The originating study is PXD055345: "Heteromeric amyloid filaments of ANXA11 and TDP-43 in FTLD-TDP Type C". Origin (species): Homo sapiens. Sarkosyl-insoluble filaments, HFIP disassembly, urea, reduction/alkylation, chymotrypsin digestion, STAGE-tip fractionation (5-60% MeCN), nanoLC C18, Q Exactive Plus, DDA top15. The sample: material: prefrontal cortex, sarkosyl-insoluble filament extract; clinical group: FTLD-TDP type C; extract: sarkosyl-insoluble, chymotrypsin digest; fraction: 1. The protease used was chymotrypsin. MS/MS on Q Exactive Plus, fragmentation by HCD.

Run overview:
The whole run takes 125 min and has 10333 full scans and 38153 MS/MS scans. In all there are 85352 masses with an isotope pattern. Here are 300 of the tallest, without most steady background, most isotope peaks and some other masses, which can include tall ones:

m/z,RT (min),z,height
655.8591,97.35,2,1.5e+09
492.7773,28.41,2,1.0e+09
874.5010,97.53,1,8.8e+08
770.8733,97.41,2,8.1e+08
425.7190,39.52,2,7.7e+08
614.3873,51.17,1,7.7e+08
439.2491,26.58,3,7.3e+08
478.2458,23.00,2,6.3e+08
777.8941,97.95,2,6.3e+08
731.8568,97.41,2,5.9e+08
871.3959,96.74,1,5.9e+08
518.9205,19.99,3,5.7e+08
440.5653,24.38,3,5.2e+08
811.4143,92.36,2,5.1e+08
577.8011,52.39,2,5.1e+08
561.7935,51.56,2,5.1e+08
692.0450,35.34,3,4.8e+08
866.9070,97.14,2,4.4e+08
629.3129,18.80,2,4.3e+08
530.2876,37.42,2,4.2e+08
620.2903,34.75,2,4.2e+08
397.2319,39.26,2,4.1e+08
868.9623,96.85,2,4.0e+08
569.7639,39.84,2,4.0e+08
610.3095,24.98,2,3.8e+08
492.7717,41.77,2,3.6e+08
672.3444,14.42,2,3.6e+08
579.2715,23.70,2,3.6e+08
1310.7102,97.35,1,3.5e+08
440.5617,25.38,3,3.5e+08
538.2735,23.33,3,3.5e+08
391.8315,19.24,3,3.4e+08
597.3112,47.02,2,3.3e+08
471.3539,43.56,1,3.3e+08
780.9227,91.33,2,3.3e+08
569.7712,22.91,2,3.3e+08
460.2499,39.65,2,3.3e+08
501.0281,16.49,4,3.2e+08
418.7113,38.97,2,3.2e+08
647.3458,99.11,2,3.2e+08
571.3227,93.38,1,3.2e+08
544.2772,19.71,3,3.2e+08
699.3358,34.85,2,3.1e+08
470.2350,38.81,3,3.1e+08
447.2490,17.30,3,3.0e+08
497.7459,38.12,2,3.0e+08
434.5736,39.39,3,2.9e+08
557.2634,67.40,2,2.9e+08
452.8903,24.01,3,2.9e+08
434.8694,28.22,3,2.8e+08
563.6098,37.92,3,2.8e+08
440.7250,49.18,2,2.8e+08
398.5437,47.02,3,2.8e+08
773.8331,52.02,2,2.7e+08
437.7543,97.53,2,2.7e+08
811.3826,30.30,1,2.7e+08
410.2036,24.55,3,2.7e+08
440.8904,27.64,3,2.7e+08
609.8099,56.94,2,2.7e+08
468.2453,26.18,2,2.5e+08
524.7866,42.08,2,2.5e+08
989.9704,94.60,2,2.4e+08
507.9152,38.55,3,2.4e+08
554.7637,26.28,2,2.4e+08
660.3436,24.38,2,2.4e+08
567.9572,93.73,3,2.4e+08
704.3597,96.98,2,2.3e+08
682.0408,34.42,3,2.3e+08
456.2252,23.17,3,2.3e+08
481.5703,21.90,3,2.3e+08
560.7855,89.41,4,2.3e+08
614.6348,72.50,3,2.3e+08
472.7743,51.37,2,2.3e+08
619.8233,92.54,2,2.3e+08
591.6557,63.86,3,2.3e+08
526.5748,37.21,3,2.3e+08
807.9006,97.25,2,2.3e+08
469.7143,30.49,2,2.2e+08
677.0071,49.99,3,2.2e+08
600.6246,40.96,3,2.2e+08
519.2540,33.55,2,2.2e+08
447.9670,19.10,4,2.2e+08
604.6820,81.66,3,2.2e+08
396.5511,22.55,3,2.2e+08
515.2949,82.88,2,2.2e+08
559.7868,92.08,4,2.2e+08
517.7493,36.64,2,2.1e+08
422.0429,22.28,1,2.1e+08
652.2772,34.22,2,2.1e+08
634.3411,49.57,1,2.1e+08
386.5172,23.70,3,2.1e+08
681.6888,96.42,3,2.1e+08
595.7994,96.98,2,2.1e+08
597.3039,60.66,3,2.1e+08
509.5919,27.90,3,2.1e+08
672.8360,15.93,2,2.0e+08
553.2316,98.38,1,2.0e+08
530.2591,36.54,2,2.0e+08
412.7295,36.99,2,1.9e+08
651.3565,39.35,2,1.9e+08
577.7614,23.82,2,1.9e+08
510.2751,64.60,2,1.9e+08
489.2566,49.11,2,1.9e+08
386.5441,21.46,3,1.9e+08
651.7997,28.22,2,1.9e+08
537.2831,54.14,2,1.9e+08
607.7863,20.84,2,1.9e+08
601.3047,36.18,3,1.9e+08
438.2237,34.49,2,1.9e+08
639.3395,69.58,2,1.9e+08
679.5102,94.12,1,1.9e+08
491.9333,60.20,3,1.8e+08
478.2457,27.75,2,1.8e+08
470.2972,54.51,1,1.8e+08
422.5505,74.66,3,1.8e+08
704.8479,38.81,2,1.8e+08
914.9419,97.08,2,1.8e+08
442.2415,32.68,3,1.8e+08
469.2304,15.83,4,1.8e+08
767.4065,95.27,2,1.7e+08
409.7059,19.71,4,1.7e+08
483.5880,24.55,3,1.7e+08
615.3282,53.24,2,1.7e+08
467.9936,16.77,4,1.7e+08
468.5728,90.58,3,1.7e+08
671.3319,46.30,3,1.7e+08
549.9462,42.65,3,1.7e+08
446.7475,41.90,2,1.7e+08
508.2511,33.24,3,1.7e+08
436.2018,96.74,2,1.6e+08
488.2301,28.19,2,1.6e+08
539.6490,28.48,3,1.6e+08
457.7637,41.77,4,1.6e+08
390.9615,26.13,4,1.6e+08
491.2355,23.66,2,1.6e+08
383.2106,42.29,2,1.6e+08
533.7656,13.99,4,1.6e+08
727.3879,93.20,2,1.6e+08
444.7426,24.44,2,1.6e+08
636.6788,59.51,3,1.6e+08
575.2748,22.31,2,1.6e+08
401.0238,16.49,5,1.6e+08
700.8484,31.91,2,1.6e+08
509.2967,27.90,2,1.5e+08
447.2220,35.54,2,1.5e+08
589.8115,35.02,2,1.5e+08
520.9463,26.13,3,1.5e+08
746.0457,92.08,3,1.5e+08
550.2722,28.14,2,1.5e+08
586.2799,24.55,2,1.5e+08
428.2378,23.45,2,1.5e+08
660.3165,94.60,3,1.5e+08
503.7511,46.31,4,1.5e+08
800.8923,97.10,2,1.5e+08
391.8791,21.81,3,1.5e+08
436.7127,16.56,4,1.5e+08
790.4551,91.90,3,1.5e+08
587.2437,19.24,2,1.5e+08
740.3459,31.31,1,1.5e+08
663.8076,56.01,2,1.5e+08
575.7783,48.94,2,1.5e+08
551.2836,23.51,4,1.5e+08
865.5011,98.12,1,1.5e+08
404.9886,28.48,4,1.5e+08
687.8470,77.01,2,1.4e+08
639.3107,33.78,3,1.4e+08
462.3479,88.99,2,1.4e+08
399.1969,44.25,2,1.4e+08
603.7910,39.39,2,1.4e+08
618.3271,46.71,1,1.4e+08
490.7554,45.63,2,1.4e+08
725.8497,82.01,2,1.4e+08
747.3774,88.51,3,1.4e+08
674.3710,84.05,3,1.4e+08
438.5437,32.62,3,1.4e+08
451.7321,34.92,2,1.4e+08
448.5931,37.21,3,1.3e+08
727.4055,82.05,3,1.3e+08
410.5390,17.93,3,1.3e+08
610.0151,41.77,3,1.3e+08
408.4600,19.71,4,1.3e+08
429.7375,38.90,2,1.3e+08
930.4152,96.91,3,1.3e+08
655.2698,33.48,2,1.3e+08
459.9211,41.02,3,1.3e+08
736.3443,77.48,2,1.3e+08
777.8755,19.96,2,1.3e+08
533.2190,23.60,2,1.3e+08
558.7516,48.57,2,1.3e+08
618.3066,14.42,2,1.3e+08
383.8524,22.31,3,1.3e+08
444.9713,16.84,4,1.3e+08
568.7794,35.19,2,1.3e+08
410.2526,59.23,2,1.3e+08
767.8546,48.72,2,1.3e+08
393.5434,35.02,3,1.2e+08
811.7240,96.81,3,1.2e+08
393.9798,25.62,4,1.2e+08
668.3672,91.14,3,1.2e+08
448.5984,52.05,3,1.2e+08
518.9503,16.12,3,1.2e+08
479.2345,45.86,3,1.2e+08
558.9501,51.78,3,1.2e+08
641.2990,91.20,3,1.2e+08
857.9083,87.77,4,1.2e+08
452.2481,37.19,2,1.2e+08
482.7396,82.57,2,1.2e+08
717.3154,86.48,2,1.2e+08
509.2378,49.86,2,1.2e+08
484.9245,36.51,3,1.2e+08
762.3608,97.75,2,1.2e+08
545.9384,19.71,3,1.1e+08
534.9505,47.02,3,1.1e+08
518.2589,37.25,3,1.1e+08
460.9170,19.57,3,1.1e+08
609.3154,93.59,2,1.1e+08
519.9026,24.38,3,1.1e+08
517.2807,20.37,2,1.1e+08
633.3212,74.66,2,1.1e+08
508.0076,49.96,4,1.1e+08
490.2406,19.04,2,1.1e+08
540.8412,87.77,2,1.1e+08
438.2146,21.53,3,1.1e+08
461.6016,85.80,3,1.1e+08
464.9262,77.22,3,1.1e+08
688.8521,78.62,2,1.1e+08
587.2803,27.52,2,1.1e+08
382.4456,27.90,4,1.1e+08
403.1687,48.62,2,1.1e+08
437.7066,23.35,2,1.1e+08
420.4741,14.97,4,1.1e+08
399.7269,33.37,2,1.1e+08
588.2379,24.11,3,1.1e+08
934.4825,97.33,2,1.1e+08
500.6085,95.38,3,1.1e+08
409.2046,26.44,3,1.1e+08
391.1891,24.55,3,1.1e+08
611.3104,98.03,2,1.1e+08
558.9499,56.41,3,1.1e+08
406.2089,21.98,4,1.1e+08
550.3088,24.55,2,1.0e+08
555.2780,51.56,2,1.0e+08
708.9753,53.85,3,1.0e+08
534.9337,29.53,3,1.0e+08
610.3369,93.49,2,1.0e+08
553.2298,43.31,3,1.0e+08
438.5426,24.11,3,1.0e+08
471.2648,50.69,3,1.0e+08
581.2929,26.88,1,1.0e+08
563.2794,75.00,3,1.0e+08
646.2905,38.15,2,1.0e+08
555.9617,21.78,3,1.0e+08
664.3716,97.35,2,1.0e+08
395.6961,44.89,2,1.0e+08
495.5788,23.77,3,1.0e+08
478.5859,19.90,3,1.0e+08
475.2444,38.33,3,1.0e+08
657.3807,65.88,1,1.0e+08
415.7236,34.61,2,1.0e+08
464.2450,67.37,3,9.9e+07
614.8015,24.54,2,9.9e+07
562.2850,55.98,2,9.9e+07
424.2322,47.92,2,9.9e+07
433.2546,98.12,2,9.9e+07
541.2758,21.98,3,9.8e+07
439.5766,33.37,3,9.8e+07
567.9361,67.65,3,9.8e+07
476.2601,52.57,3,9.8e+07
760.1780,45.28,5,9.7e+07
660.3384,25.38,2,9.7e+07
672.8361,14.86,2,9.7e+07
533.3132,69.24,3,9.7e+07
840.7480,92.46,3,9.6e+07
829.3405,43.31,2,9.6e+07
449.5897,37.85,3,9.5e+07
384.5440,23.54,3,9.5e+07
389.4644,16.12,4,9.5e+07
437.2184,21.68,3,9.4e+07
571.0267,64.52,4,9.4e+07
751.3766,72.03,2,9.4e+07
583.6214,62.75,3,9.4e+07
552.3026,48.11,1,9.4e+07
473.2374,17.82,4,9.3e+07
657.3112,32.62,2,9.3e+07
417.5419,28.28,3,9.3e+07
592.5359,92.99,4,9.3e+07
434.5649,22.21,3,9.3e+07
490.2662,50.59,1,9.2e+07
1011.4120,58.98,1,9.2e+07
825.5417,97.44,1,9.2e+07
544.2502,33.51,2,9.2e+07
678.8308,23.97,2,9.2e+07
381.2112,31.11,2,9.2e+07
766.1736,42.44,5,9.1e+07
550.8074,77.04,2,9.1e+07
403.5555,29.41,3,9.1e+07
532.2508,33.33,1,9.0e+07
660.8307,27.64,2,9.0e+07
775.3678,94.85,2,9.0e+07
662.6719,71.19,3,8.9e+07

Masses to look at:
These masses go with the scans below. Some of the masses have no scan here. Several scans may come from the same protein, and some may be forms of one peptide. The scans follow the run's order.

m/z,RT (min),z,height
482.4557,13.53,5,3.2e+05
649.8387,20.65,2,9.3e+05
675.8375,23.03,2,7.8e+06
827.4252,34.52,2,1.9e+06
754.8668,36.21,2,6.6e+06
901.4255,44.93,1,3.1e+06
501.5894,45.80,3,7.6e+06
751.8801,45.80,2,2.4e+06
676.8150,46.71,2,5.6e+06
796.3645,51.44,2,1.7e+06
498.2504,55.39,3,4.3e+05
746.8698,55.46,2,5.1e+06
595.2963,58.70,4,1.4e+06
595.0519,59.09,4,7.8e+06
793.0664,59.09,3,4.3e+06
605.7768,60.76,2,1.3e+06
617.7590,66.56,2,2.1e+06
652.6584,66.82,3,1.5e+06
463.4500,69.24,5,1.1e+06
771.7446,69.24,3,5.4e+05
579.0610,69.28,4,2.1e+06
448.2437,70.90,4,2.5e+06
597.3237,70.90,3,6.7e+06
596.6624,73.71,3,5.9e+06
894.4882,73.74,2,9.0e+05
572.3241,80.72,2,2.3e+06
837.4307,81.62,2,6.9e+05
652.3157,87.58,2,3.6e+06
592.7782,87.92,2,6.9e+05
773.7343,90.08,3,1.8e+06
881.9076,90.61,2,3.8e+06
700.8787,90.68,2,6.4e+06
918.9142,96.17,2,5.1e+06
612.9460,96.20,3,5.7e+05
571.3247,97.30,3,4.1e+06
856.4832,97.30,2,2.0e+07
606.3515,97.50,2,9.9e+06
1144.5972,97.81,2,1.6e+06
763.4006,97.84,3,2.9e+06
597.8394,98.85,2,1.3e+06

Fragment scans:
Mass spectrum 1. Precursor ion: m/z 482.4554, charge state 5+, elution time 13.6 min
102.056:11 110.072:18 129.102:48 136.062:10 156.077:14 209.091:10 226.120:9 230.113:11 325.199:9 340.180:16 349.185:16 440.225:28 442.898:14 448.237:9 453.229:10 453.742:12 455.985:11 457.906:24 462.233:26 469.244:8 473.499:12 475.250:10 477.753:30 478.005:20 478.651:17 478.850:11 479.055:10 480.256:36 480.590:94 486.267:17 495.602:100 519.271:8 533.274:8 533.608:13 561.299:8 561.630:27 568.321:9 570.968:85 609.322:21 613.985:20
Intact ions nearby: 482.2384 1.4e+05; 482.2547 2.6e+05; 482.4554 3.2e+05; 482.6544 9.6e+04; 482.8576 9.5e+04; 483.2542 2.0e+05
Fragment ions: y12^3+ (495.602) | y14^3+ (570.968) | y15^3+ (613.985) | b3 (325.199) | b4 (440.225) | b5 (568.321) | b6^2+ (349.185) | b8^2+ (462.233) | y4-H2O (486.267) | b6-H2O^2+ (340.180) | b8-H2O^2+ (453.229) | parent-H2O^5+ (478.651) | parent-NH3^5+ (478.850) | PEPR internal (480.256) | immonium E (102.056) | parent-NH3^5+ iso1 (479.055)
ID: RPADKEPEPRKREEGQESRL via the M+1 peak
Posterior probability: 0.90

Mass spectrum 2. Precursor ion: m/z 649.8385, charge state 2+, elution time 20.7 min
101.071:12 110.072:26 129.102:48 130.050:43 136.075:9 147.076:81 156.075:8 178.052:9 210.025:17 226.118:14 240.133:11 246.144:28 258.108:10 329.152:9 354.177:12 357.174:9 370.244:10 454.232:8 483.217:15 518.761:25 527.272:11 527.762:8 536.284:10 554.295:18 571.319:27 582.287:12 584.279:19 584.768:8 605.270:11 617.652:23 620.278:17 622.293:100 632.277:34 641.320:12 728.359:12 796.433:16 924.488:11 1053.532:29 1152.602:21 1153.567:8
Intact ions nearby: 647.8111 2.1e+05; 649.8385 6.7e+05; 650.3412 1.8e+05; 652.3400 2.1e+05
Fragment ions: y1 (147.076) | y2 (246.144) | y6 (728.359) | b3 (370.244) | b5 (571.319) | b7 (796.433) | b8 (924.488) | b9 (1053.532) | b9^2+ (527.272) | b10 (1152.602) | y1-NH3 (130.050) | y3-H2O (357.174) | b2-NH3 (240.133) | b5-NH3 (554.295) | b8-NH3^2+ (454.232) | b9-NH3^2+ (518.761) | parent-NH3^2+ (641.320) | PQ internal (226.118) | QE internal (258.108) | PQQ internal (354.177) | PQQE internal (483.217) | PQQEV internal (582.287) | immonium Q (101.071)
ID: KQLSNPQQEVQ
Posterior probability: 0.99

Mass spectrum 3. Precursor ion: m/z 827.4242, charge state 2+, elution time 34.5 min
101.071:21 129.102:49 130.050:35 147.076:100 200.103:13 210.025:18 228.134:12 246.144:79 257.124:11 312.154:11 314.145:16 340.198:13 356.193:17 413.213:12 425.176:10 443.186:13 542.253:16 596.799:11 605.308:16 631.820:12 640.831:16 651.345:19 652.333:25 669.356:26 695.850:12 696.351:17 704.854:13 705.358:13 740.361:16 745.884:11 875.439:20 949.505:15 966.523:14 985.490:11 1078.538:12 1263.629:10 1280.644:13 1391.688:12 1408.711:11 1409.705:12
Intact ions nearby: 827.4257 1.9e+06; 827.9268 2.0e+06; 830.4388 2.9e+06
Fragment ions: y1 (147.076) | y2 (246.144) | y10 (985.490) | b6 (669.356) | b9 (966.523) | b12^2+ (605.308) | b13 (1280.644) | b13^2+ (640.831) | b14 (1408.711) | b14^2+ (704.854) | y1-NH3 (130.050) | y2-H2O (228.134) | y3-H2O (356.193) | y6-NH3 (542.253) | b3-H2O (340.198) | b6-H2O (651.345) | b6-NH3 (652.333) | b9-NH3 (949.505) | b10-NH3 (1078.538) | b12-NH3^2+ (596.799) | b13-NH3 (1263.629) | b13-H2O^2+ (631.820) | b14-NH3 (1391.688) | b14-H2O^2+ (695.850) | b15-NH3^2+ (745.884) | a1 (101.071) | AQ internal (200.103) | GAQ internal (257.124) | PVD internal (312.154) | GGAQ internal (314.145) | b14-H2O^2+ iso1 (696.351) | b14^2+ iso1 (705.358) | b14 iso1 (1409.705)
ID: QTKPVDPTVEGGAQVQ
Posterior probability: 0.90

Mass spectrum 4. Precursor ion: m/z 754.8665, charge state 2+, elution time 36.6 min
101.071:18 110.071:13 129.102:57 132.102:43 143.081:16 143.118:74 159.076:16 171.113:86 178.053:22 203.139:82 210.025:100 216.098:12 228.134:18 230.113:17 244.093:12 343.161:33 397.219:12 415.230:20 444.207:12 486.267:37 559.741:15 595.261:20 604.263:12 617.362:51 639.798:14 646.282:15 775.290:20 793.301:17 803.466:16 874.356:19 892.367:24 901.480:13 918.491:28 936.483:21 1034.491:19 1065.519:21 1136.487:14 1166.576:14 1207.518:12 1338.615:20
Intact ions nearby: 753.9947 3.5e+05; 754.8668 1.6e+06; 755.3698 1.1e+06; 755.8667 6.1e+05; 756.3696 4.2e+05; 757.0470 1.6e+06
Fragment ions: y1 (132.102) | y2 (203.139) | y6 (617.362) | y8 (803.466) | y9 (918.491) | y10 (1065.519) | y11 (1166.576) | y13 (1338.615) | b2 (171.113) | b3 (228.134) | b4 (343.161) | b5 (444.207) | b8 (793.301) | b9 (892.367) | b8-H2O (775.290) | b9-H2O (874.356) | a2 (143.118) | AA internal (143.081) | SA internal (159.076) | QS internal (216.098) | SAA internal (230.113) | AGD internal (244.093) | KQSA internal (415.230) | immonium Q (101.071)
ID: VAGDTM[Oxidation]DSVKQSAAL
Posterior probability: 0.99

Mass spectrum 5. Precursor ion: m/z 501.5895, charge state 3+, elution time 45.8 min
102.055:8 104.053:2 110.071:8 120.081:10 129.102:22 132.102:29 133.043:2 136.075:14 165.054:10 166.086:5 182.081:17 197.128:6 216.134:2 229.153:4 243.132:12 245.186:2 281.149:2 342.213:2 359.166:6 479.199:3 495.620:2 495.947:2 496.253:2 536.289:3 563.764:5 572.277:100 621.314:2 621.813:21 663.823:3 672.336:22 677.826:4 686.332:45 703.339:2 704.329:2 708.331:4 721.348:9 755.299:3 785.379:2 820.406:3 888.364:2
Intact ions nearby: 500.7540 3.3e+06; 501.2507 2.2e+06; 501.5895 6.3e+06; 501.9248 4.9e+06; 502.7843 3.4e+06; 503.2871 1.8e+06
Fragment ions: y1 (132.102) | b3 (359.166) | b10^2+ (572.277) | b11^2+ (621.813) | b12^2+ (686.332) | y2-H2O (243.132) | y11-H2O^2+ (621.314) | b10-NH3^2+ (563.764) | b12-NH3^2+ (677.826) | immonium E (102.055)
ID: RSDSQLRNADVEL
Posterior probability: 0.90

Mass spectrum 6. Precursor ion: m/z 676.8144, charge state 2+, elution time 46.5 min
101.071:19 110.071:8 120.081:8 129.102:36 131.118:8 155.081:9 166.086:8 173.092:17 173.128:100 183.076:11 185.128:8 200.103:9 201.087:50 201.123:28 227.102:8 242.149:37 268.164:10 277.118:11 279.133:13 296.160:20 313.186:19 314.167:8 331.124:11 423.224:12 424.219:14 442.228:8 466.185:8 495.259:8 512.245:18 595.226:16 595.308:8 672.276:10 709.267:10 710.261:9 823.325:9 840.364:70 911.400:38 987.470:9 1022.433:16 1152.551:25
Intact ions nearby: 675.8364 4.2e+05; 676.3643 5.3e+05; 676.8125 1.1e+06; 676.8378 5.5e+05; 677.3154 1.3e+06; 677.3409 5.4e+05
Fragment ions: y4 (512.245) | y5 (672.276) | y7 (840.364) | y8 (911.400) | y10 (1152.551) | b2 (201.087) | b3 (314.167) | b4 (442.228) | y9-NH3 (1022.433) | b2-H2O (183.076) | b3-H2O (296.160) | b4-H2O (424.219) | b5-H2O (495.259) | a2 (173.092) | AL internal (185.128) | QA internal (200.103) | LQ internal (242.149) | ALQ internal (313.186) | PAC[Carbamidomethyl]H internal (466.185) | PAC[Carbamidomethyl]HE internal (595.226) | PAC[Carbamidomethyl]HEN internal (709.267) | immonium Q (101.071) | immonium H (110.071)
ID: EALQAPAC[Carbamidomethyl]HENL
Posterior probability: 0.99

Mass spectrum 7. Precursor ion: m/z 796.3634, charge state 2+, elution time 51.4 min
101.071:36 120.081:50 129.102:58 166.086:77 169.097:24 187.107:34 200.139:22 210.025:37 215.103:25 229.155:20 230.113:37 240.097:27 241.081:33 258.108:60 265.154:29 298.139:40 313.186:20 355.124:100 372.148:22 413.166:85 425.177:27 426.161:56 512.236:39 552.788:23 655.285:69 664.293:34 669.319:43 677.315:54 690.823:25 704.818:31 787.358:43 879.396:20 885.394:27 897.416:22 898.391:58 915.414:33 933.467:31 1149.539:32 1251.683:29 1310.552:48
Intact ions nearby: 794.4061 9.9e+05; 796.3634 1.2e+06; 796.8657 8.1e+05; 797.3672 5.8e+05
Fragment ions: y1 (166.086) | y2 (265.154) | y6 (677.315) | y9 (933.467) | y11 (1149.539) | b2 (258.108) | b3 (372.148) | b9 (915.414) | b13^2+ (664.293) | b2-H2O (240.097) | b2-NH3 (241.081) | b3-NH3 (355.124) | b4-H2O (425.177) | b4-NH3 (426.161) | b9-NH3 (898.391) | b13-NH3 (1310.552) | b13-H2O^2+ (655.285) | b14-H2O^2+ (704.818) | a1 (101.071) | a2 (230.113) | parent-H2O^2+ (787.358) | AP internal (169.097) | DV-CO internal (187.107) | KA internal (200.139) | DV internal (215.103) | PAE internal (298.139) | PAED internal (413.166) | PAEDV internal (512.236) | immonium F (120.081)
ID: QENASEGKAPAEDVF
Posterior probability: 0.99

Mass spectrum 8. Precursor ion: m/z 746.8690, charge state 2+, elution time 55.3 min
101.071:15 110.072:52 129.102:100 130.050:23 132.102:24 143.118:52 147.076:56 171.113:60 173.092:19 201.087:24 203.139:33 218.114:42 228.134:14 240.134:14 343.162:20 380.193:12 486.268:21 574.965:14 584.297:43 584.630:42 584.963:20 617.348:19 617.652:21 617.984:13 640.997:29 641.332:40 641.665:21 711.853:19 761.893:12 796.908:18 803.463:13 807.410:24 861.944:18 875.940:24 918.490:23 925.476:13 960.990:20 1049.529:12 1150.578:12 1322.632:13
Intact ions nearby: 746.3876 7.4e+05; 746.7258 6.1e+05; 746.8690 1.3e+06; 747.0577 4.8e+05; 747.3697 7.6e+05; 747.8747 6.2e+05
Against scan 4, this peptide measures about 15.99 Da lighter. The peaks in common include that scan's b2, b3, b4, y1, y2, y8 and y9. Moved by the same mass: scan 4's y10 to 1049.529, y11 to 1150.578, y13 to 1322.632.
Fragment ions: y1 (132.102) | y2 (203.139) | y8 (803.463) | y9 (918.490) | y10 (1049.529) | y11 (1150.578) | y13 (1322.632) | b2 (171.113) | b3 (228.134) | b4 (343.162) | a2 (143.118) | immonium Q (101.071)
ID: VAGDTMDSVKQSAAL
Posterior probability: 0.99

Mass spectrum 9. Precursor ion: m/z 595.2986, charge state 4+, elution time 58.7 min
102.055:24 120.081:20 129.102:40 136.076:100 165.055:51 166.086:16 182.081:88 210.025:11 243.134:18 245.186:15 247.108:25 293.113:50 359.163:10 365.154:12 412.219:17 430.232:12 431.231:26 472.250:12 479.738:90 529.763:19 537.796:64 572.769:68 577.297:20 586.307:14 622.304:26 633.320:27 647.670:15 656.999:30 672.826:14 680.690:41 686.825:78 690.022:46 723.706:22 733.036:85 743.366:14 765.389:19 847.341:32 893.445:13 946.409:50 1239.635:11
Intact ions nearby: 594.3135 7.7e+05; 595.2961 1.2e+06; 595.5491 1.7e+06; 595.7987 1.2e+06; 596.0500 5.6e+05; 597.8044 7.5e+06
Fragment ions: y1 (182.081) | y6 (765.389) | y7 (893.445) | b3 (359.163) | b8^2+ (479.738) | b10^2+ (572.769) | b11^2+ (622.304) | b12^2+ (686.825) | b13^2+ (743.366) | b16^3+ (633.320) | b17^3+ (656.999) | b18^3+ (690.022) | b19^3+ (733.036) | y2-H2O (293.113) | EL internal (243.134) | immonium E (102.055) | immonium Y (136.076)
ID: RSDSQLRN[Deamidated]ADVELQQRAVEY
Posterior probability: 0.80
Also possible: RSDSQ[Deamidated]LRNADVELQQRAVEY, 0.15

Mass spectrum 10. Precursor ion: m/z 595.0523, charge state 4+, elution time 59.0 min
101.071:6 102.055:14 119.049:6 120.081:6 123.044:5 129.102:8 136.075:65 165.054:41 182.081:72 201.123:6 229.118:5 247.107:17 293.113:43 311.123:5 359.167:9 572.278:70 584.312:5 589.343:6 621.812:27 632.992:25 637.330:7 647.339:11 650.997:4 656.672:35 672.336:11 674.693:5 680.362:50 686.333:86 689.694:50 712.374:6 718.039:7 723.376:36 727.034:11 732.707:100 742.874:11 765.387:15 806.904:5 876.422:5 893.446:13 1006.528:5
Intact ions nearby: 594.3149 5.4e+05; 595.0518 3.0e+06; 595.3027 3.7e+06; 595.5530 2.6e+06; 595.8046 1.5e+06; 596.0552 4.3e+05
Relative to scan 5, the neutral mass is about 874.43 Da heavier. Recurring here: scan 5's b3, b10^2+, b11^2+ and b12^2+. Shifted by that mass: that scan's y1 to 1006.528 (y8 here).
Fragment ions: y1 (182.081) | y2 (311.123) | y5 (637.330) | y6 (765.387) | y7 (893.446) | y8 (1006.528) | b3 (359.167) | b10^2+ (572.278) | b11^2+ (621.812) | b12^2+ (686.333) | b13^2+ (742.874) | b14^2+ (806.904) | b16^3+ (632.992) | b17^3+ (656.672) | b18^3+ (689.694) | b19^3+ (732.707) | y2-H2O (293.113) | y7-NH3 (876.422) | VE-CO internal (201.123) | VE internal (229.118) | immonium Q (101.071) | immonium E (102.055) | immonium Y (136.075)
ID: RSDSQLRNADVELQQRAVEY
Posterior probability: 0.99

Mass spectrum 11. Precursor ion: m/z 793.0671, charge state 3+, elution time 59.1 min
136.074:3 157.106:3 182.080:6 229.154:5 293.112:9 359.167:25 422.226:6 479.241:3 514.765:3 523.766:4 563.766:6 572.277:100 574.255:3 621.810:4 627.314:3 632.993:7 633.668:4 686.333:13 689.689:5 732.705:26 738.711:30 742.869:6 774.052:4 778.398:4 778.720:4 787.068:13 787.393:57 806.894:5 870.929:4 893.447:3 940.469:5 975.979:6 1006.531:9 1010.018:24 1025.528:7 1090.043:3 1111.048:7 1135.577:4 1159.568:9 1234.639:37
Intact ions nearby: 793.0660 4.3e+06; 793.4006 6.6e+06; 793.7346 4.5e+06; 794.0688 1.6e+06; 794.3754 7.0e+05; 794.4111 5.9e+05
Same neutral mass as scan 10, in a different charge state and at about the same time. Shared peaks include scan 10's b10^2+, b11^2+, b12^2+, b13^2+, b14^2+, y1, y7 and y8.
Fragment ions: y1 (182.080) | y7 (893.447) | y8 (1006.531) | y9 (1135.577) | y10 (1234.639) | y17^2+ (1010.018) | y19^2+ (1111.048) | b3 (359.167) | b5 (574.255) | b7^2+ (422.226) | b8^2+ (479.241) | b9^2+ (514.765) | b10^2+ (572.277) | b11^2+ (621.810) | b12^2+ (686.333) | b13^2+ (742.869) | b14^2+ (806.894) | b15^2+ (870.929) | y2-H2O (293.112) | b8-NH3 (940.469) | b10-NH3^2+ (563.766) | b17-NH3^2+ (975.979) | b18-NH3^2+ (1025.528) | b19-NH3^2+ (1090.043) | parent-H2O^3+ (787.068) | parent-NH3^3+ (787.393) | immonium Y (136.074)
ID: RSDSQLRNADVELQQRAVEY
Posterior probability: 0.99

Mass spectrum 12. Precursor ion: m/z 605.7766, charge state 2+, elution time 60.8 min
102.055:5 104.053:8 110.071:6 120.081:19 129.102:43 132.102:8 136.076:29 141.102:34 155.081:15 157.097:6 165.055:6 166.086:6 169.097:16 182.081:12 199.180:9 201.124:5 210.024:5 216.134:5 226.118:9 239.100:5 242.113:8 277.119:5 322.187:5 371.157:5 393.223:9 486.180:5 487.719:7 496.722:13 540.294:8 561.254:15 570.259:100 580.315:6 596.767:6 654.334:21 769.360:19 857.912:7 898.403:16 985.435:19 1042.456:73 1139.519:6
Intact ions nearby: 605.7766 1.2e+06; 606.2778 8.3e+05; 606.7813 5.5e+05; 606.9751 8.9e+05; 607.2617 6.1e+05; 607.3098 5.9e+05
Fragment ions: y1 (166.086) | y2 (322.187) | y3 (393.223) | y4 (540.294) | y5 (654.334) | y6 (769.360) | y7 (898.403) | y8 (985.435) | y9 (1042.456) | y10 (1139.519) | y10^2+ (570.259) | b2 (169.097) | b3 (226.118) | y10-H2O^2+ (561.254) | a2 (141.102) | parent-H2O^2+ (596.767) | PG internal (155.081) | PGS internal (242.113) | PGSE internal (371.157) | PGSED internal (486.180) | immonium E (102.055) | immonium F (120.081)
ID: APGSEDNFARF
Posterior probability: 0.99

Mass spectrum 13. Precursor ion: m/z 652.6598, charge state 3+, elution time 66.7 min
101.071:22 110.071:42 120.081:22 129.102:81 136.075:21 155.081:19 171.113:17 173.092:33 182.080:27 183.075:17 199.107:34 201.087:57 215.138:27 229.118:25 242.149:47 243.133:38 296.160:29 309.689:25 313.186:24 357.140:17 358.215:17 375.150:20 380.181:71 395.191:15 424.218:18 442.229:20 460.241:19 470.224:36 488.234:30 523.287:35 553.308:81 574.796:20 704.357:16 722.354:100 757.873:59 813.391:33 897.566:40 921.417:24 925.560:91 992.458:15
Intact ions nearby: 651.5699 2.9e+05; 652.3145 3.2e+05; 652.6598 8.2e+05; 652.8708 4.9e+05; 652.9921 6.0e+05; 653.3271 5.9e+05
Fragment ions: y1 (182.080) | y4 (395.191) | y5 (523.287) | y13^2+ (722.354) | y14^2+ (757.873) | b2 (201.087) | b4 (442.229) | y15-NH3^2+ (813.391) | b2-H2O (183.075) | b3-H2O (296.160) | b4-H2O (424.218) | a2 (173.092) | ALQ internal (313.186) | immonium Q (101.071) | immonium H (110.071) | immonium Y (136.075)
ID: EALQAPAC[Carbamidomethyl]HENLVKVGGY
Posterior probability: 0.90

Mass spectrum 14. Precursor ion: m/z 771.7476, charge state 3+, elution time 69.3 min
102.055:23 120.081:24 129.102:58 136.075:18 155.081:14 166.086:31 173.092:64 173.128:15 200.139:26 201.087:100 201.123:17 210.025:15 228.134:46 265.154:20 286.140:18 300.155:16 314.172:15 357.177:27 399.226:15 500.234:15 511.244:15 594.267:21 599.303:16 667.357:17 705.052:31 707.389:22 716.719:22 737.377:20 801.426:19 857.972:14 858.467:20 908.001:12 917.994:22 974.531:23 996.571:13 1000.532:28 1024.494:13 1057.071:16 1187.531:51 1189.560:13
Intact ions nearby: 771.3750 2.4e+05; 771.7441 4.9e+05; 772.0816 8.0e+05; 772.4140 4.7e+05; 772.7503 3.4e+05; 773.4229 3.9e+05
Fragment ions: y1 (166.086) | y2 (265.154) | y8^2+ (511.244) | y10 (1189.560) | y13^2+ (737.377) | y14^2+ (801.426) | y15^2+ (857.972) | y18^2+ (1000.532) | y18^3+ (667.357) | y19^2+ (1057.071) | y19^3+ (705.052) | b2 (201.087) | b3 (314.172) | b5 (500.234) | b6 (599.303) | b10 (996.571) | a2 (173.092) | TV-CO internal (173.128) | TV internal (201.123) | GEV internal (286.140) | ELG internal (300.155) | LGEV internal (399.226) | immonium E (102.055) | immonium F (120.081) | y15^2+ iso1 (858.467)
ID: AELGEVIKGVKPAHC[Carbamidomethyl]EKTTVF
Posterior probability: 0.99

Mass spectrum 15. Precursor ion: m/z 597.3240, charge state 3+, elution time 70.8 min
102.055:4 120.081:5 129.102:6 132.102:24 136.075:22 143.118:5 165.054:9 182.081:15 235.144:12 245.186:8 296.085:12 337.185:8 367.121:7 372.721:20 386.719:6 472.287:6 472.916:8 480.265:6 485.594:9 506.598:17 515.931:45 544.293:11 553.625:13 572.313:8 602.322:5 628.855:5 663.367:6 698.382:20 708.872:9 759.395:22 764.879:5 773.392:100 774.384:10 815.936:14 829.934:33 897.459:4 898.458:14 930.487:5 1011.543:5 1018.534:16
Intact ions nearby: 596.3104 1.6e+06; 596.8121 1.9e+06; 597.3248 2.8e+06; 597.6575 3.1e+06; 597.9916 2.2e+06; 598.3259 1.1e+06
Fragment ions: y1 (132.102) | y2 (245.186) | y8 (1018.534) | b5 (602.322) | b6^2+ (337.185) | b7^2+ (386.719) | b10^2+ (572.313) | b11^2+ (628.855) | b12^2+ (708.872) | b13^2+ (773.392) | b14^2+ (829.934) | b13-NH3^2+ (764.879) | immonium E (102.055)
ID: RTSKEAVSQRLC[Carbamidomethyl]ELL
Posterior probability: 0.99

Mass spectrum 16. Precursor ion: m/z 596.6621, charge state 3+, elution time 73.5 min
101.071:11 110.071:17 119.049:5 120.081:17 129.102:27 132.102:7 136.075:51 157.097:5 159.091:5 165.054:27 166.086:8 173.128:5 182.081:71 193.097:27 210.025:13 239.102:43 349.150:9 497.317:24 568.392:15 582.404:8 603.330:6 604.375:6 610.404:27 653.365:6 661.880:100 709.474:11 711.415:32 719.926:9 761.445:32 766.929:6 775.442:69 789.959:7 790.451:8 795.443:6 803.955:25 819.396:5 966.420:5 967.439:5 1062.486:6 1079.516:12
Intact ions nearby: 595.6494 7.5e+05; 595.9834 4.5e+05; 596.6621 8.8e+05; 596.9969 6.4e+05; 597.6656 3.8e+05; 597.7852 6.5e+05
Fragment ions: y1 (182.081) | y2 (239.102) | y8 (966.420) | y9 (1079.516) | b4 (497.317) | b5 (610.404) | b6 (709.474) | b10^2+ (604.375) | b11^2+ (661.880) | b12^2+ (711.415) | b13^2+ (775.442) | b14^2+ (803.955) | y3-H2O (349.150) | y9-NH3 (1062.486) | b2-NH3^2+ (120.081) | b11-NH3^2+ (653.365) | b13-NH3^2+ (766.929) | b14-NH3^2+ (795.443) | a5 (582.404) | immonium Q (101.071) | immonium Y (136.075)
ID: RVIQIVINRDDVQGY
Posterior probability: 0.99

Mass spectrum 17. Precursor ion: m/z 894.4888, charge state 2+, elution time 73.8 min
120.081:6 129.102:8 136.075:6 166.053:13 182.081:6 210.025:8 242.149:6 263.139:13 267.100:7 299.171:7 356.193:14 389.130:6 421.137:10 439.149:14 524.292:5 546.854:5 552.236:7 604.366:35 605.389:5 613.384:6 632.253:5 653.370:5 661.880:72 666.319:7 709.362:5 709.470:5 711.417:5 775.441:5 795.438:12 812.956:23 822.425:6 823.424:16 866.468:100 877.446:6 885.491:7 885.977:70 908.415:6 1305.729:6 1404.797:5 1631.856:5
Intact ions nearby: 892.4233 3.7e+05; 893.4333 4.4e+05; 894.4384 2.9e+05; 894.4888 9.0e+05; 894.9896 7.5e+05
Same neutral mass as scan 16, at another charge and at about the same time. Shared peaks include scan 16's b6, b10^2+, b11^2+, b12^2+, b13^2+ and y1.
Fragment ions: y1 (182.081) | b6 (709.470) | b9^2+ (546.854) | b10^2+ (604.366) | b11^2+ (661.880) | b12^2+ (711.417) | b13^2+ (775.441) | b11-NH3 (1305.729) | b11-NH3^2+ (653.370) | b12-NH3 (1404.797) | b14-NH3^2+ (795.438) | parent-H2O^2+ (885.491) | parent-NH3^2+ (885.977) | IQ internal (242.149) | immonium Y (136.075)
ID: RVIQIVINRDDVQGY
Posterior probability: 0.99

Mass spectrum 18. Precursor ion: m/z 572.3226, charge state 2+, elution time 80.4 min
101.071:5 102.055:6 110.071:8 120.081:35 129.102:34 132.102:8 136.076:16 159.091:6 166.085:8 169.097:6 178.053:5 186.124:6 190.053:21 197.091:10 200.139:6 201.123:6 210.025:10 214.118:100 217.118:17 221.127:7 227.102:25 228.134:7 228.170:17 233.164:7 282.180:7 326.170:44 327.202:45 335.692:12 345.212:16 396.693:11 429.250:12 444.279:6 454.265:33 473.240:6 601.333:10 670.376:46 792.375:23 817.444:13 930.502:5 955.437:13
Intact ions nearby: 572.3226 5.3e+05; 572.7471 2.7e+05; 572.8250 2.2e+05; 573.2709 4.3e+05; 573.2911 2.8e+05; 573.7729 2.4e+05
Fragment ions: y2 (217.118) | y3 (345.212) | y4 (444.279) | y6 (670.376) | y6^2+ (335.692) | y7 (817.444) | b2 (214.118) | b3 (327.202) | y1-H2O (102.055) | b2-NH3 (197.091) | a2 (186.124) | NL-CO internal (200.139) | PE internal (227.102) | NL internal (228.134) | VK internal (228.170) | PEV internal (326.170) | PEVK internal (454.265) | FPEV internal (473.240) | immonium F (120.081)
ID: VNLFPEVKPT
Posterior probability: 0.99

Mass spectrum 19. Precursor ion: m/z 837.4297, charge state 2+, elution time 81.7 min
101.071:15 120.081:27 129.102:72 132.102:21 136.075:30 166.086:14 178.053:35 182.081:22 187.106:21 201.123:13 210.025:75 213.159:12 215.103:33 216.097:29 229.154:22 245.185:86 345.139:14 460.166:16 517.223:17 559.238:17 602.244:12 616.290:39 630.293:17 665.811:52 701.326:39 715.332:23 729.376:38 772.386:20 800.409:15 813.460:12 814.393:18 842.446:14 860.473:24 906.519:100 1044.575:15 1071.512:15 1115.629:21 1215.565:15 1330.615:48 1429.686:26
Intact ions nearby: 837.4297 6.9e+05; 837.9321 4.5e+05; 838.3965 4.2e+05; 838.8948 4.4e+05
Fragment ions: y1 (132.102) | y2 (245.185) | y8 (860.473) | y11 (1115.629) | b2 (215.103) | b5 (559.238) | b8 (814.393) | b13 (1330.615) | b13^2+ (665.811) | b14 (1429.686) | a2 (187.106) | SQE internal (345.139) | DSQE internal (460.166) | immonium Q (101.071)
ID: VDSQEAALKESGDVLL
Posterior probability: 0.99

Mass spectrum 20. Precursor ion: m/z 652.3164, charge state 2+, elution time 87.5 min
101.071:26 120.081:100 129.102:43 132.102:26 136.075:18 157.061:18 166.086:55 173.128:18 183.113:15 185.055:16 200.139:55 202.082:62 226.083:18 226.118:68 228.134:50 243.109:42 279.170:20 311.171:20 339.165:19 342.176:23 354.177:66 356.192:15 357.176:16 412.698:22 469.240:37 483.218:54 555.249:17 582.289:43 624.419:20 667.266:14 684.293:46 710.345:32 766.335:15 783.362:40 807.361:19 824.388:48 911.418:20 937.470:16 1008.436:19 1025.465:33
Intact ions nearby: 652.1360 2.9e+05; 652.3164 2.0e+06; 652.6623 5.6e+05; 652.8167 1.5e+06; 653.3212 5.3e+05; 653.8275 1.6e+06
Fragment ions: y1 (166.086) | y2 (279.170) | b2 (202.082) | b5 (555.249) | b6 (684.293) | b7 (783.362) | b8 (911.418) | b9 (1025.465) | b2-NH3 (185.055) | b6-NH3 (667.266) | b7-NH3 (766.335) | b9-NH3 (1008.436) | QEV-H2O internal (339.165) | VQN internal (342.176) | PQQ internal (354.177) | QNI internal (356.192) | QEV internal (357.176) | PQQE internal (483.218) | PQQEV internal (582.289) | PQQEVQ internal (710.345) | immonium Q (101.071) | immonium F (120.081)
ID: SNPQQEVQNIF
Posterior probability: 0.99

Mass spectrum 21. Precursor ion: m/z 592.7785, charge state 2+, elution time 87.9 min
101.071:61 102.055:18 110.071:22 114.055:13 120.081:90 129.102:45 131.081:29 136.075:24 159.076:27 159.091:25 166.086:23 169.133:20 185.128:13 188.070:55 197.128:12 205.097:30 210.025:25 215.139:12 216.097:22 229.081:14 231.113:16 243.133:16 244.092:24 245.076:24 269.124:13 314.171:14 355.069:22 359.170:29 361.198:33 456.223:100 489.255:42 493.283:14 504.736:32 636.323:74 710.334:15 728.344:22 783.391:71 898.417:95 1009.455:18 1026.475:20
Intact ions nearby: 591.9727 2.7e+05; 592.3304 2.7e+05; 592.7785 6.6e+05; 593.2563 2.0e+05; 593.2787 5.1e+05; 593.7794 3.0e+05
Fragment ions: y1 (205.097) | y2 (361.198) | y3 (489.255) | y4 (636.323) | y5 (783.391) | y6 (898.417) | y7 (1026.475) | b2 (159.076) | y7-NH3 (1009.455) | y7-H2O^2+ (504.736) | b3-H2O (269.124) | a2 (131.081) | SQ internal (216.097) | QD internal (244.092) | immonium Q (101.071) | immonium F (120.081) | immonium W (159.091)
ID: ASQDFFQRW
Posterior probability: 0.99

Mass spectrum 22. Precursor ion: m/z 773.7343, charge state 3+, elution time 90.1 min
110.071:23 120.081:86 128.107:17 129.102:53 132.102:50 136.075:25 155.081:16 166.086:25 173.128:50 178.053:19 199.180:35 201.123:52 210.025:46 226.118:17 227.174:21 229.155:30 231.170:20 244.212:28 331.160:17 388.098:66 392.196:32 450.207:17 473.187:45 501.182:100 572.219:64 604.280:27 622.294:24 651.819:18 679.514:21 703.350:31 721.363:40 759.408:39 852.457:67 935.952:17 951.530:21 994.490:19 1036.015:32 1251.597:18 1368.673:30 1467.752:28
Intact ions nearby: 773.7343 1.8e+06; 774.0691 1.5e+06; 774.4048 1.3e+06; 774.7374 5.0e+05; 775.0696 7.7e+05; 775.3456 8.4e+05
Fragment ions: y1 (132.102) | y2 (231.170) | y8 (852.457) | y9 (951.530) | b2 (201.123) | b12 (1368.673) | b13 (1467.752) | b18^2+ (994.490) | b5-H2O (622.294) | b11-H2O (1251.597) | b19-H2O^2+ (1036.015) | a2 (173.128) | PSHQ internal (450.207) | immonium H (110.071) | immonium F (120.081) | immonium Y (136.075)
ID: VTFYEDRGITSVVPSHQATVL
Posterior probability: 0.90

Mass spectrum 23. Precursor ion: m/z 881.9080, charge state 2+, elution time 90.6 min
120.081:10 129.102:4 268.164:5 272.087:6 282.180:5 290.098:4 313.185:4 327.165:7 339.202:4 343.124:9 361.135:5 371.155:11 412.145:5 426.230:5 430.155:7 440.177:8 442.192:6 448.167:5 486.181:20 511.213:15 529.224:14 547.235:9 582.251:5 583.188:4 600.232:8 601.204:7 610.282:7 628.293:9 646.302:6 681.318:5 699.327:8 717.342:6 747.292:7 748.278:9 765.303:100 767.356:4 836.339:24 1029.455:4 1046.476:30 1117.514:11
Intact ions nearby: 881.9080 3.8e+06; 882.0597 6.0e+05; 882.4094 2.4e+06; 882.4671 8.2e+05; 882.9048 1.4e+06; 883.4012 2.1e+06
Fragment ions: y7 (765.303) | y8 (836.339) | y10 (1046.476) | y11 (1117.514) | b3 (290.098) | b4 (361.135) | b5 (448.167) | b6 (547.235) | b7 (646.302) | b8 (717.342) | y7-H2O (747.292) | y7-NH3 (748.278) | y10-NH3 (1029.455) | b3-H2O (272.087) | b4-H2O (343.124) | b5-H2O (430.155) | b6-H2O (529.224) | b7-H2O (628.293) | b8-H2O (699.327) | VAP internal (268.164) | APL internal (282.180) | LAPG internal (339.202) | PGSE internal (371.155) | PGSED internal (486.181) | immonium F (120.081)
ID: SDSASVVAPLAPGSEDNF
Posterior probability: 0.90

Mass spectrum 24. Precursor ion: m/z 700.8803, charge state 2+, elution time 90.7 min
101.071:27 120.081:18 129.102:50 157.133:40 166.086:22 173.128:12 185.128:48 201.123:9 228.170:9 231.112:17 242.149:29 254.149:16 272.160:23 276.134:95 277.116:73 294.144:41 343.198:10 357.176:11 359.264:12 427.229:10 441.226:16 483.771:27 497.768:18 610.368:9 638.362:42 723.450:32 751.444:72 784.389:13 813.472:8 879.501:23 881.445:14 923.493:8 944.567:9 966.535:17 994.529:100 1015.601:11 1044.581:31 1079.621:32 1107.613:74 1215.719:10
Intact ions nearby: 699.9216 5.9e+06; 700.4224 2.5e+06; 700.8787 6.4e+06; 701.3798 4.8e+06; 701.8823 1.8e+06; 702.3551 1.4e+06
Fragment ions: y1 (166.086) | y2 (294.144) | y9 (1044.581) | b2 (185.128) | b3 (242.149) | b4 (357.176) | b8 (784.389) | b9 (881.445) | b9^2+ (441.226) | b10 (994.529) | b10^2+ (497.768) | b11 (1107.613) | y2-H2O (276.134) | y2-NH3 (277.116) | a2 (157.133) | a10 (966.535) | a11 (1079.621) | PRSSPL internal (638.362) | immonium Q (101.071) | immonium F (120.081)
ID: IAGDPRSSPLIQF
Posterior probability: 0.99

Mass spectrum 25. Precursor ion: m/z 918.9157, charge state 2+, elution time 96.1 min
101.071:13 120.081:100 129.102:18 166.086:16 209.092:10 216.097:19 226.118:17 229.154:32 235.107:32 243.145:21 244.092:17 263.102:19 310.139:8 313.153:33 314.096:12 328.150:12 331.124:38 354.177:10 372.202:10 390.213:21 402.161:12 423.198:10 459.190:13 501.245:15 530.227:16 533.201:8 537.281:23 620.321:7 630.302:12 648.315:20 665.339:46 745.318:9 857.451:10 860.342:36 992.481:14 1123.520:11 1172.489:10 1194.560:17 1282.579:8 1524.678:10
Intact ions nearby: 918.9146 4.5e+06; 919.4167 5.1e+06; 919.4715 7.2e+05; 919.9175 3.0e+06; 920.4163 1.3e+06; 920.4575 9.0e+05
Fragment ions: y1 (166.086) | y2 (313.153) | y10 (1172.489) | b2 (243.145) | b3 (390.213) | b4 (537.281) | b5 (665.339) | b8 (992.481) | b9 (1123.520) | b10 (1194.560) | b13 (1524.678) | b2-NH3 (226.118) | b3-H2O (372.202) | b5-NH3 (648.315) | SQ internal (216.097) | DF-CO internal (235.107) | QD internal (244.092) | DF internal (263.102) | PTE-H2O internal (310.139) | PTE internal (328.150) | SQD internal (331.124) | ASQD internal (402.161) | PTEM internal (459.190) | PTEMA internal (530.227) | immonium Q (101.071) | immonium F (120.081)
ID: NKFFQPTEMASQDFF
Posterior probability: 0.99

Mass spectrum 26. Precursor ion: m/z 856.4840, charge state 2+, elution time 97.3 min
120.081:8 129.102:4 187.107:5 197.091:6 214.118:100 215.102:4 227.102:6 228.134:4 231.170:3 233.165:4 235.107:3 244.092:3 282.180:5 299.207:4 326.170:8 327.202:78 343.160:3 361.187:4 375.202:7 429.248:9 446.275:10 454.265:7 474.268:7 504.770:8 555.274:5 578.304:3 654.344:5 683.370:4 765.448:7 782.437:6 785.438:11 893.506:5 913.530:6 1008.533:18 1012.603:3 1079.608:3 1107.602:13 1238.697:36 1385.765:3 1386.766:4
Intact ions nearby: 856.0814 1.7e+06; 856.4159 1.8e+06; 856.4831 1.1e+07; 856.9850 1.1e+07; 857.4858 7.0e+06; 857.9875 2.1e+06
Relative to scan 18, the neutral mass is about 568.32 Da heavier. Shared peaks include scan 18's b2 and b3. Shifted by that mass: that scan's y2 to 785.438 (y7 here), y3 to 913.530 (y8 here), y4 to 1012.603 (y9 here), y7 to 1385.765 (y12 here).
Fragment ions: y2 (231.170) | y7 (785.438) | y8 (913.530) | y9 (1012.603) | y12 (1385.765) | b2 (214.118) | b3 (327.202) | b4 (474.268) | b2-NH3 (197.091) | a3 (299.207) | a4 (446.275) | DV-CO internal (187.107) | DV internal (215.102) | PE internal (227.102) | NL internal (228.134) | QD internal (244.092) | PEV internal (326.170) | QDV internal (343.160) | NLF internal (375.202) | PEVK internal (454.265) | PTIQD internal (555.274) | PTIQDV internal (654.344) | immonium F (120.081) | y12 iso1 (1386.766)
ID: VNLFPEVKPTIQDVL
Posterior probability: 0.99

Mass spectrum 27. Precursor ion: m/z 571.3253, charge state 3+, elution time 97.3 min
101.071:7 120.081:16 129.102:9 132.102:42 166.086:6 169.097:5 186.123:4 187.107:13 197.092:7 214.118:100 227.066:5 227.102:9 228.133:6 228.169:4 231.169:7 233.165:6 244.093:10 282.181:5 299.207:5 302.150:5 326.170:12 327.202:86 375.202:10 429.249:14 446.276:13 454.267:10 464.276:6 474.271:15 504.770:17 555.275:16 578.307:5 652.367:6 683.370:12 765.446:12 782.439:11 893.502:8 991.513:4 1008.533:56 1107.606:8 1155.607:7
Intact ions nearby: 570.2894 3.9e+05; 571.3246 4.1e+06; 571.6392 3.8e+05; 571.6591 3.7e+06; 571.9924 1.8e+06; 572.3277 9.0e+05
Same neutral mass as scan 26, at another charge and at about the same time. Shared peaks include that scan's b2, b3, b4 and y2.
Fragment ions: y1 (132.102) | y2 (231.169) | b2 (214.118) | b3 (327.202) | b4 (474.271) | b2-NH3 (197.092) | a2 (186.123) | a3 (299.207) | a4 (446.276) | PE internal (227.102) | NL internal (228.133) | VK internal (228.169) | QD internal (244.093) | PEV internal (326.170) | NLF internal (375.202) | PEVK internal (454.267) | PTIQD internal (555.275) | PEVKPT internal (652.367) | immonium Q (101.071) | immonium F (120.081)
ID: VNLFPEVKPTIQDVL
Posterior probability: 0.90

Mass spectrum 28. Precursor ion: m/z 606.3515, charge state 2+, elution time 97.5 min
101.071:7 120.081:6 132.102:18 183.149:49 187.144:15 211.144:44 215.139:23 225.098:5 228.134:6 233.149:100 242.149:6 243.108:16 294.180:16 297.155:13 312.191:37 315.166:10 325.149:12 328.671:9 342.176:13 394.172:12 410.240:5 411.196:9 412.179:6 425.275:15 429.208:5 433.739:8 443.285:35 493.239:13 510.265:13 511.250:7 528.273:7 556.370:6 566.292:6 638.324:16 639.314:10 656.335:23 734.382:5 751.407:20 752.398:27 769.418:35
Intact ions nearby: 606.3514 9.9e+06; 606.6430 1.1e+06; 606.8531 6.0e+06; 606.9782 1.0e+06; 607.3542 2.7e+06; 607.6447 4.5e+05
Fragment ions: y1 (132.102) | y2 (233.149) | y4 (443.285) | y5 (556.370) | b2 (243.108) | b3 (342.176) | b4 (429.208) | b5 (528.273) | b6 (656.335) | b7 (769.418) | y2-H2O (215.139) | y4-H2O (425.275) | b2-H2O (225.098) | b3-NH3 (325.149) | b4-H2O (411.196) | b4-NH3 (412.179) | b5-H2O (510.265) | b5-NH3 (511.250) | b6-H2O (638.324) | b6-NH3 (639.314) | b7-H2O (751.407) | b7-NH3 (752.398) | a1 (101.071) | LP-CO internal (183.149) | LP internal (211.144) | VQ internal (228.134) | QL internal (242.149) | PIT-H2O internal (294.180) | SVQ-H2O internal (297.155) | PIT internal (312.191) | SVQ internal (315.166)
ID: QNVSVQLPITL
Posterior probability: 0.99

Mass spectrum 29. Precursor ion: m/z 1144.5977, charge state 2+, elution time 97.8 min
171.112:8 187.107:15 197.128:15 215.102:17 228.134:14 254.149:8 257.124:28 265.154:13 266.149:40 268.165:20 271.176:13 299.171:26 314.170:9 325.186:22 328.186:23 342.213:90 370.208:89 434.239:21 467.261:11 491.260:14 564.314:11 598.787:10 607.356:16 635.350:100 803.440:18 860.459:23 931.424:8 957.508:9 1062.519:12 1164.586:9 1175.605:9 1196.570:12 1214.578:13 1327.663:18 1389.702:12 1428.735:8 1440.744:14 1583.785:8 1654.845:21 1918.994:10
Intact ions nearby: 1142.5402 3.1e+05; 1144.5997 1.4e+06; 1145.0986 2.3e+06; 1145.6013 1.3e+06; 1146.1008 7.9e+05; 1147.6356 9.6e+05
Fragment ions: y2 (265.154) | y15 (1428.735) | y21 (1918.994) | b2 (171.112) | b3 (228.134) | b4 (299.171) | b5 (370.208) | b6 (467.261) | b7 (564.314) | b8 (635.350) | b10 (803.440) | b11 (860.459) | b12 (957.508) | b20 (1583.785) | a4 (271.176) | a5 (342.213) | a8 (607.356) | VD-CO internal (187.107) | VD internal (215.102) | APP internal (266.149) | VDV internal (314.170) | LVD internal (328.186) | PPAPA internal (434.239) | PPAPAG internal (491.260)
ID: GLGAAPPAPAGPPPSSGGSGLLVDVF
Posterior probability: 0.90

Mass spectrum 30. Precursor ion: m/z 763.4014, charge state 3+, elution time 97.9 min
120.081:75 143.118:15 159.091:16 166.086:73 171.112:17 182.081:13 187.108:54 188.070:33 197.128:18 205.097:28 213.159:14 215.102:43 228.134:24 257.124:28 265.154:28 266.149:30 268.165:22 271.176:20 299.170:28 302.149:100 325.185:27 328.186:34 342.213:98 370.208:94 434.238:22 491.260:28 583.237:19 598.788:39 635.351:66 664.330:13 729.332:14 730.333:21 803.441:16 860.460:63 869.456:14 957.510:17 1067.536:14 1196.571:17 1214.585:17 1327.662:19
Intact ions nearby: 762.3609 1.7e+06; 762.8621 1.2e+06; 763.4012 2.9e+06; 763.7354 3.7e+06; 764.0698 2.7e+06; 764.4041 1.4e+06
The same neutral mass as scan 29, in a different charge state and at about the same time. The peaks in common include that scan's b3, b4, b5, b8, b10, b11, b12 and y2.
Fragment ions: y1 (166.086) | y2 (265.154) | b2 (171.112) | b3 (228.134) | b4 (299.170) | b5 (370.208) | b8 (635.351) | b10 (803.441) | b11 (860.460) | b12 (957.510) | a2 (143.118) | a4 (271.176) | a5 (342.213) | APP internal (266.149) | LVD internal (328.186) | PPAPA internal (434.238) | PPAPAG internal (491.260) | immonium F (120.081)
ID: GLGAAPPAPAGPPPSSGGSGLLVDVF
Posterior probability: 0.90

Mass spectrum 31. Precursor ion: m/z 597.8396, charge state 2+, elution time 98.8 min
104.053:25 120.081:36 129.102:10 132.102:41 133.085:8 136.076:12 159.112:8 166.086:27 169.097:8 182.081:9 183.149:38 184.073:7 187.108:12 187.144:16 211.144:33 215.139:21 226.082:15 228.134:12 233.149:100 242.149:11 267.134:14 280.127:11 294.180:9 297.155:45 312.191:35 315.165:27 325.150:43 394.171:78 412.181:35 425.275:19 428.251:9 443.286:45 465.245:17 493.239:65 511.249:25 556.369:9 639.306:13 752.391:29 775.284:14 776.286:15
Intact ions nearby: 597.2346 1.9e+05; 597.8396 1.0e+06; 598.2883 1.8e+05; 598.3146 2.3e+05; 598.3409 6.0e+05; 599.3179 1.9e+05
Compared with scan 28, the neutral mass is about 17.02 Da lighter. Shared peaks include that scan's y1, y2, y4 and y5. Moved by the same mass: scan 28's b2 to 226.082, b3 to 325.150, b4 to 412.181, b5 to 511.249, b6 to 639.306.
Fragment ions: y1 (132.102) | y2 (233.149) | y4 (443.286) | y5 (556.369) | b2 (226.082) | b3 (325.150) | b4 (412.181) | b5 (511.249) | b6 (639.306) | b7 (752.391) | y2-H2O (215.139) | y4-H2O (425.275) | b4-H2O (394.171) | b5-H2O (493.239) | a3 (297.155) | VS-CO internal (159.112) | VS-H2O internal (169.097) | LP-CO internal (183.149) | VS internal (187.108) | LP internal (211.144) | VQ internal (228.134) | QL internal (242.149) | PIT-H2O internal (294.180) | PIT internal (312.191) | SVQ internal (315.165) | SVQL internal (428.251)
ID: [Gln->pyro-Glu]-QNVSVQLPITL
Posterior probability: 0.99

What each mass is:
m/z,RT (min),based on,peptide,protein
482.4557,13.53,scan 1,RPADKEPEPRKREEGQESRL via the M+1 peak,RBM6
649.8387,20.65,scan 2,KQLSNPQQEVQ,AP2A2
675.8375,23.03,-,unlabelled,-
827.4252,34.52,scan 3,QTKPVDPTVEGGAQVQ,AP2A2
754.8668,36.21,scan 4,VAGDTM[Oxidation]DSVKQSAAL,AP2A2
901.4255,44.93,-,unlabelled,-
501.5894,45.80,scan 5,RSDSQLRNADVEL,AP2A2
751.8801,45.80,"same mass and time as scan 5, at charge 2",RSDSQLRNADVEL,AP2A2
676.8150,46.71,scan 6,EALQAPAC[Carbamidomethyl]HENL,AP2A2
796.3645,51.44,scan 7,QENASEGKAPAEDVF,RBM6
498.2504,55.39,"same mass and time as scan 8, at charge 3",VAGDTMDSVKQSAAL,AP2A2
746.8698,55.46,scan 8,VAGDTMDSVKQSAAL,AP2A2
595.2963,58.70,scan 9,RSDSQLRN[Deamidated]ADVELQQRAVEY (site uncertain),AP2A2
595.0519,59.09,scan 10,RSDSQLRNADVELQQRAVEY,AP2A2
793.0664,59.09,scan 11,RSDSQLRNADVELQQRAVEY,AP2A2
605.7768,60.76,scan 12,APGSEDNFARF,AP2A2
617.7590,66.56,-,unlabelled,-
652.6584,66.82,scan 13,EALQAPAC[Carbamidomethyl]HENLVKVGGY,AP2A2
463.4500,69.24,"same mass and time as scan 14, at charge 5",AELGEVIKGVKPAHC[Carbamidomethyl]EKTTVF,CRYM
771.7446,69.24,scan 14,AELGEVIKGVKPAHC[Carbamidomethyl]EKTTVF,CRYM
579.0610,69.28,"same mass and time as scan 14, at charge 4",AELGEVIKGVKPAHC[Carbamidomethyl]EKTTVF,CRYM
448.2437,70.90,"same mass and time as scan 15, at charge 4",RTSKEAVSQRLC[Carbamidomethyl]ELL,AP2A2
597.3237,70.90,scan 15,RTSKEAVSQRLC[Carbamidomethyl]ELL,AP2A2
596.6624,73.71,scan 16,RVIQIVINRDDVQGY,AP2A2
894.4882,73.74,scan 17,RVIQIVINRDDVQGY,AP2A2
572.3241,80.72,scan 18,VNLFPEVKPT,AP2A2
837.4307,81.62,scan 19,VDSQEAALKESGDVLL,CRYM
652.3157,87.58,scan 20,SNPQQEVQNIF,AP2A2
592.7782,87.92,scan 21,ASQDFFQRW,AP2A2
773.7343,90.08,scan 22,VTFYEDRGITSVVPSHQATVL,CRYM
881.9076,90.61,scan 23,SDSASVVAPLAPGSEDNF,AP2A2
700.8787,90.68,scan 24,IAGDPRSSPLIQF,AP2A2
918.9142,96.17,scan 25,NKFFQPTEMASQDFF,AP2A2
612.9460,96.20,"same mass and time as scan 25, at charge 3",NKFFQPTEMASQDFF,AP2A2
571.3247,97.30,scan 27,VNLFPEVKPTIQDVL,AP2A2
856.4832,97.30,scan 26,VNLFPEVKPTIQDVL,AP2A2
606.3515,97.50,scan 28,QNVSVQLPITL,AP2A2
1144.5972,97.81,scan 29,GLGAAPPAPAGPPPSSGGSGLLVDVF,AP2A2
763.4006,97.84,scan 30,GLGAAPPAPAGPPPSSGGSGLLVDVF,AP2A2
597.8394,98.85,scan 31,[Gln->pyro-Glu]-QNVSVQLPITL,AP2A2

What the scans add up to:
- Scans 1 and 7: 2 peptides of RNA-binding protein 6 (RBM6, P78332). These scans cover residues 596-615 and 864-878 of its 1123 residues.
- Scans 2, 3, 4, 5, 6, 8, 9, 10, 11, 12, 13, 15, 16, 17, 18, 20, 21, 23, 24, 25, 26, 27, 28, 29, 30 and 31: 19 peptides of AP-2 complex subunit alpha-2 (AP2A2, O94973). These scans cover residues 156-170, 463-477, 484-501, 510-522, 548-582, 663-709, 770-785, 813-855 and 921-935 of its 939 residues.
- Scans 14, 19 and 22: 3 peptides of Ketimine reductase mu-crystallin (CRYM, Q14894). These scans cover residues 77-97, 248-263 and 270-290 of its 314 residues.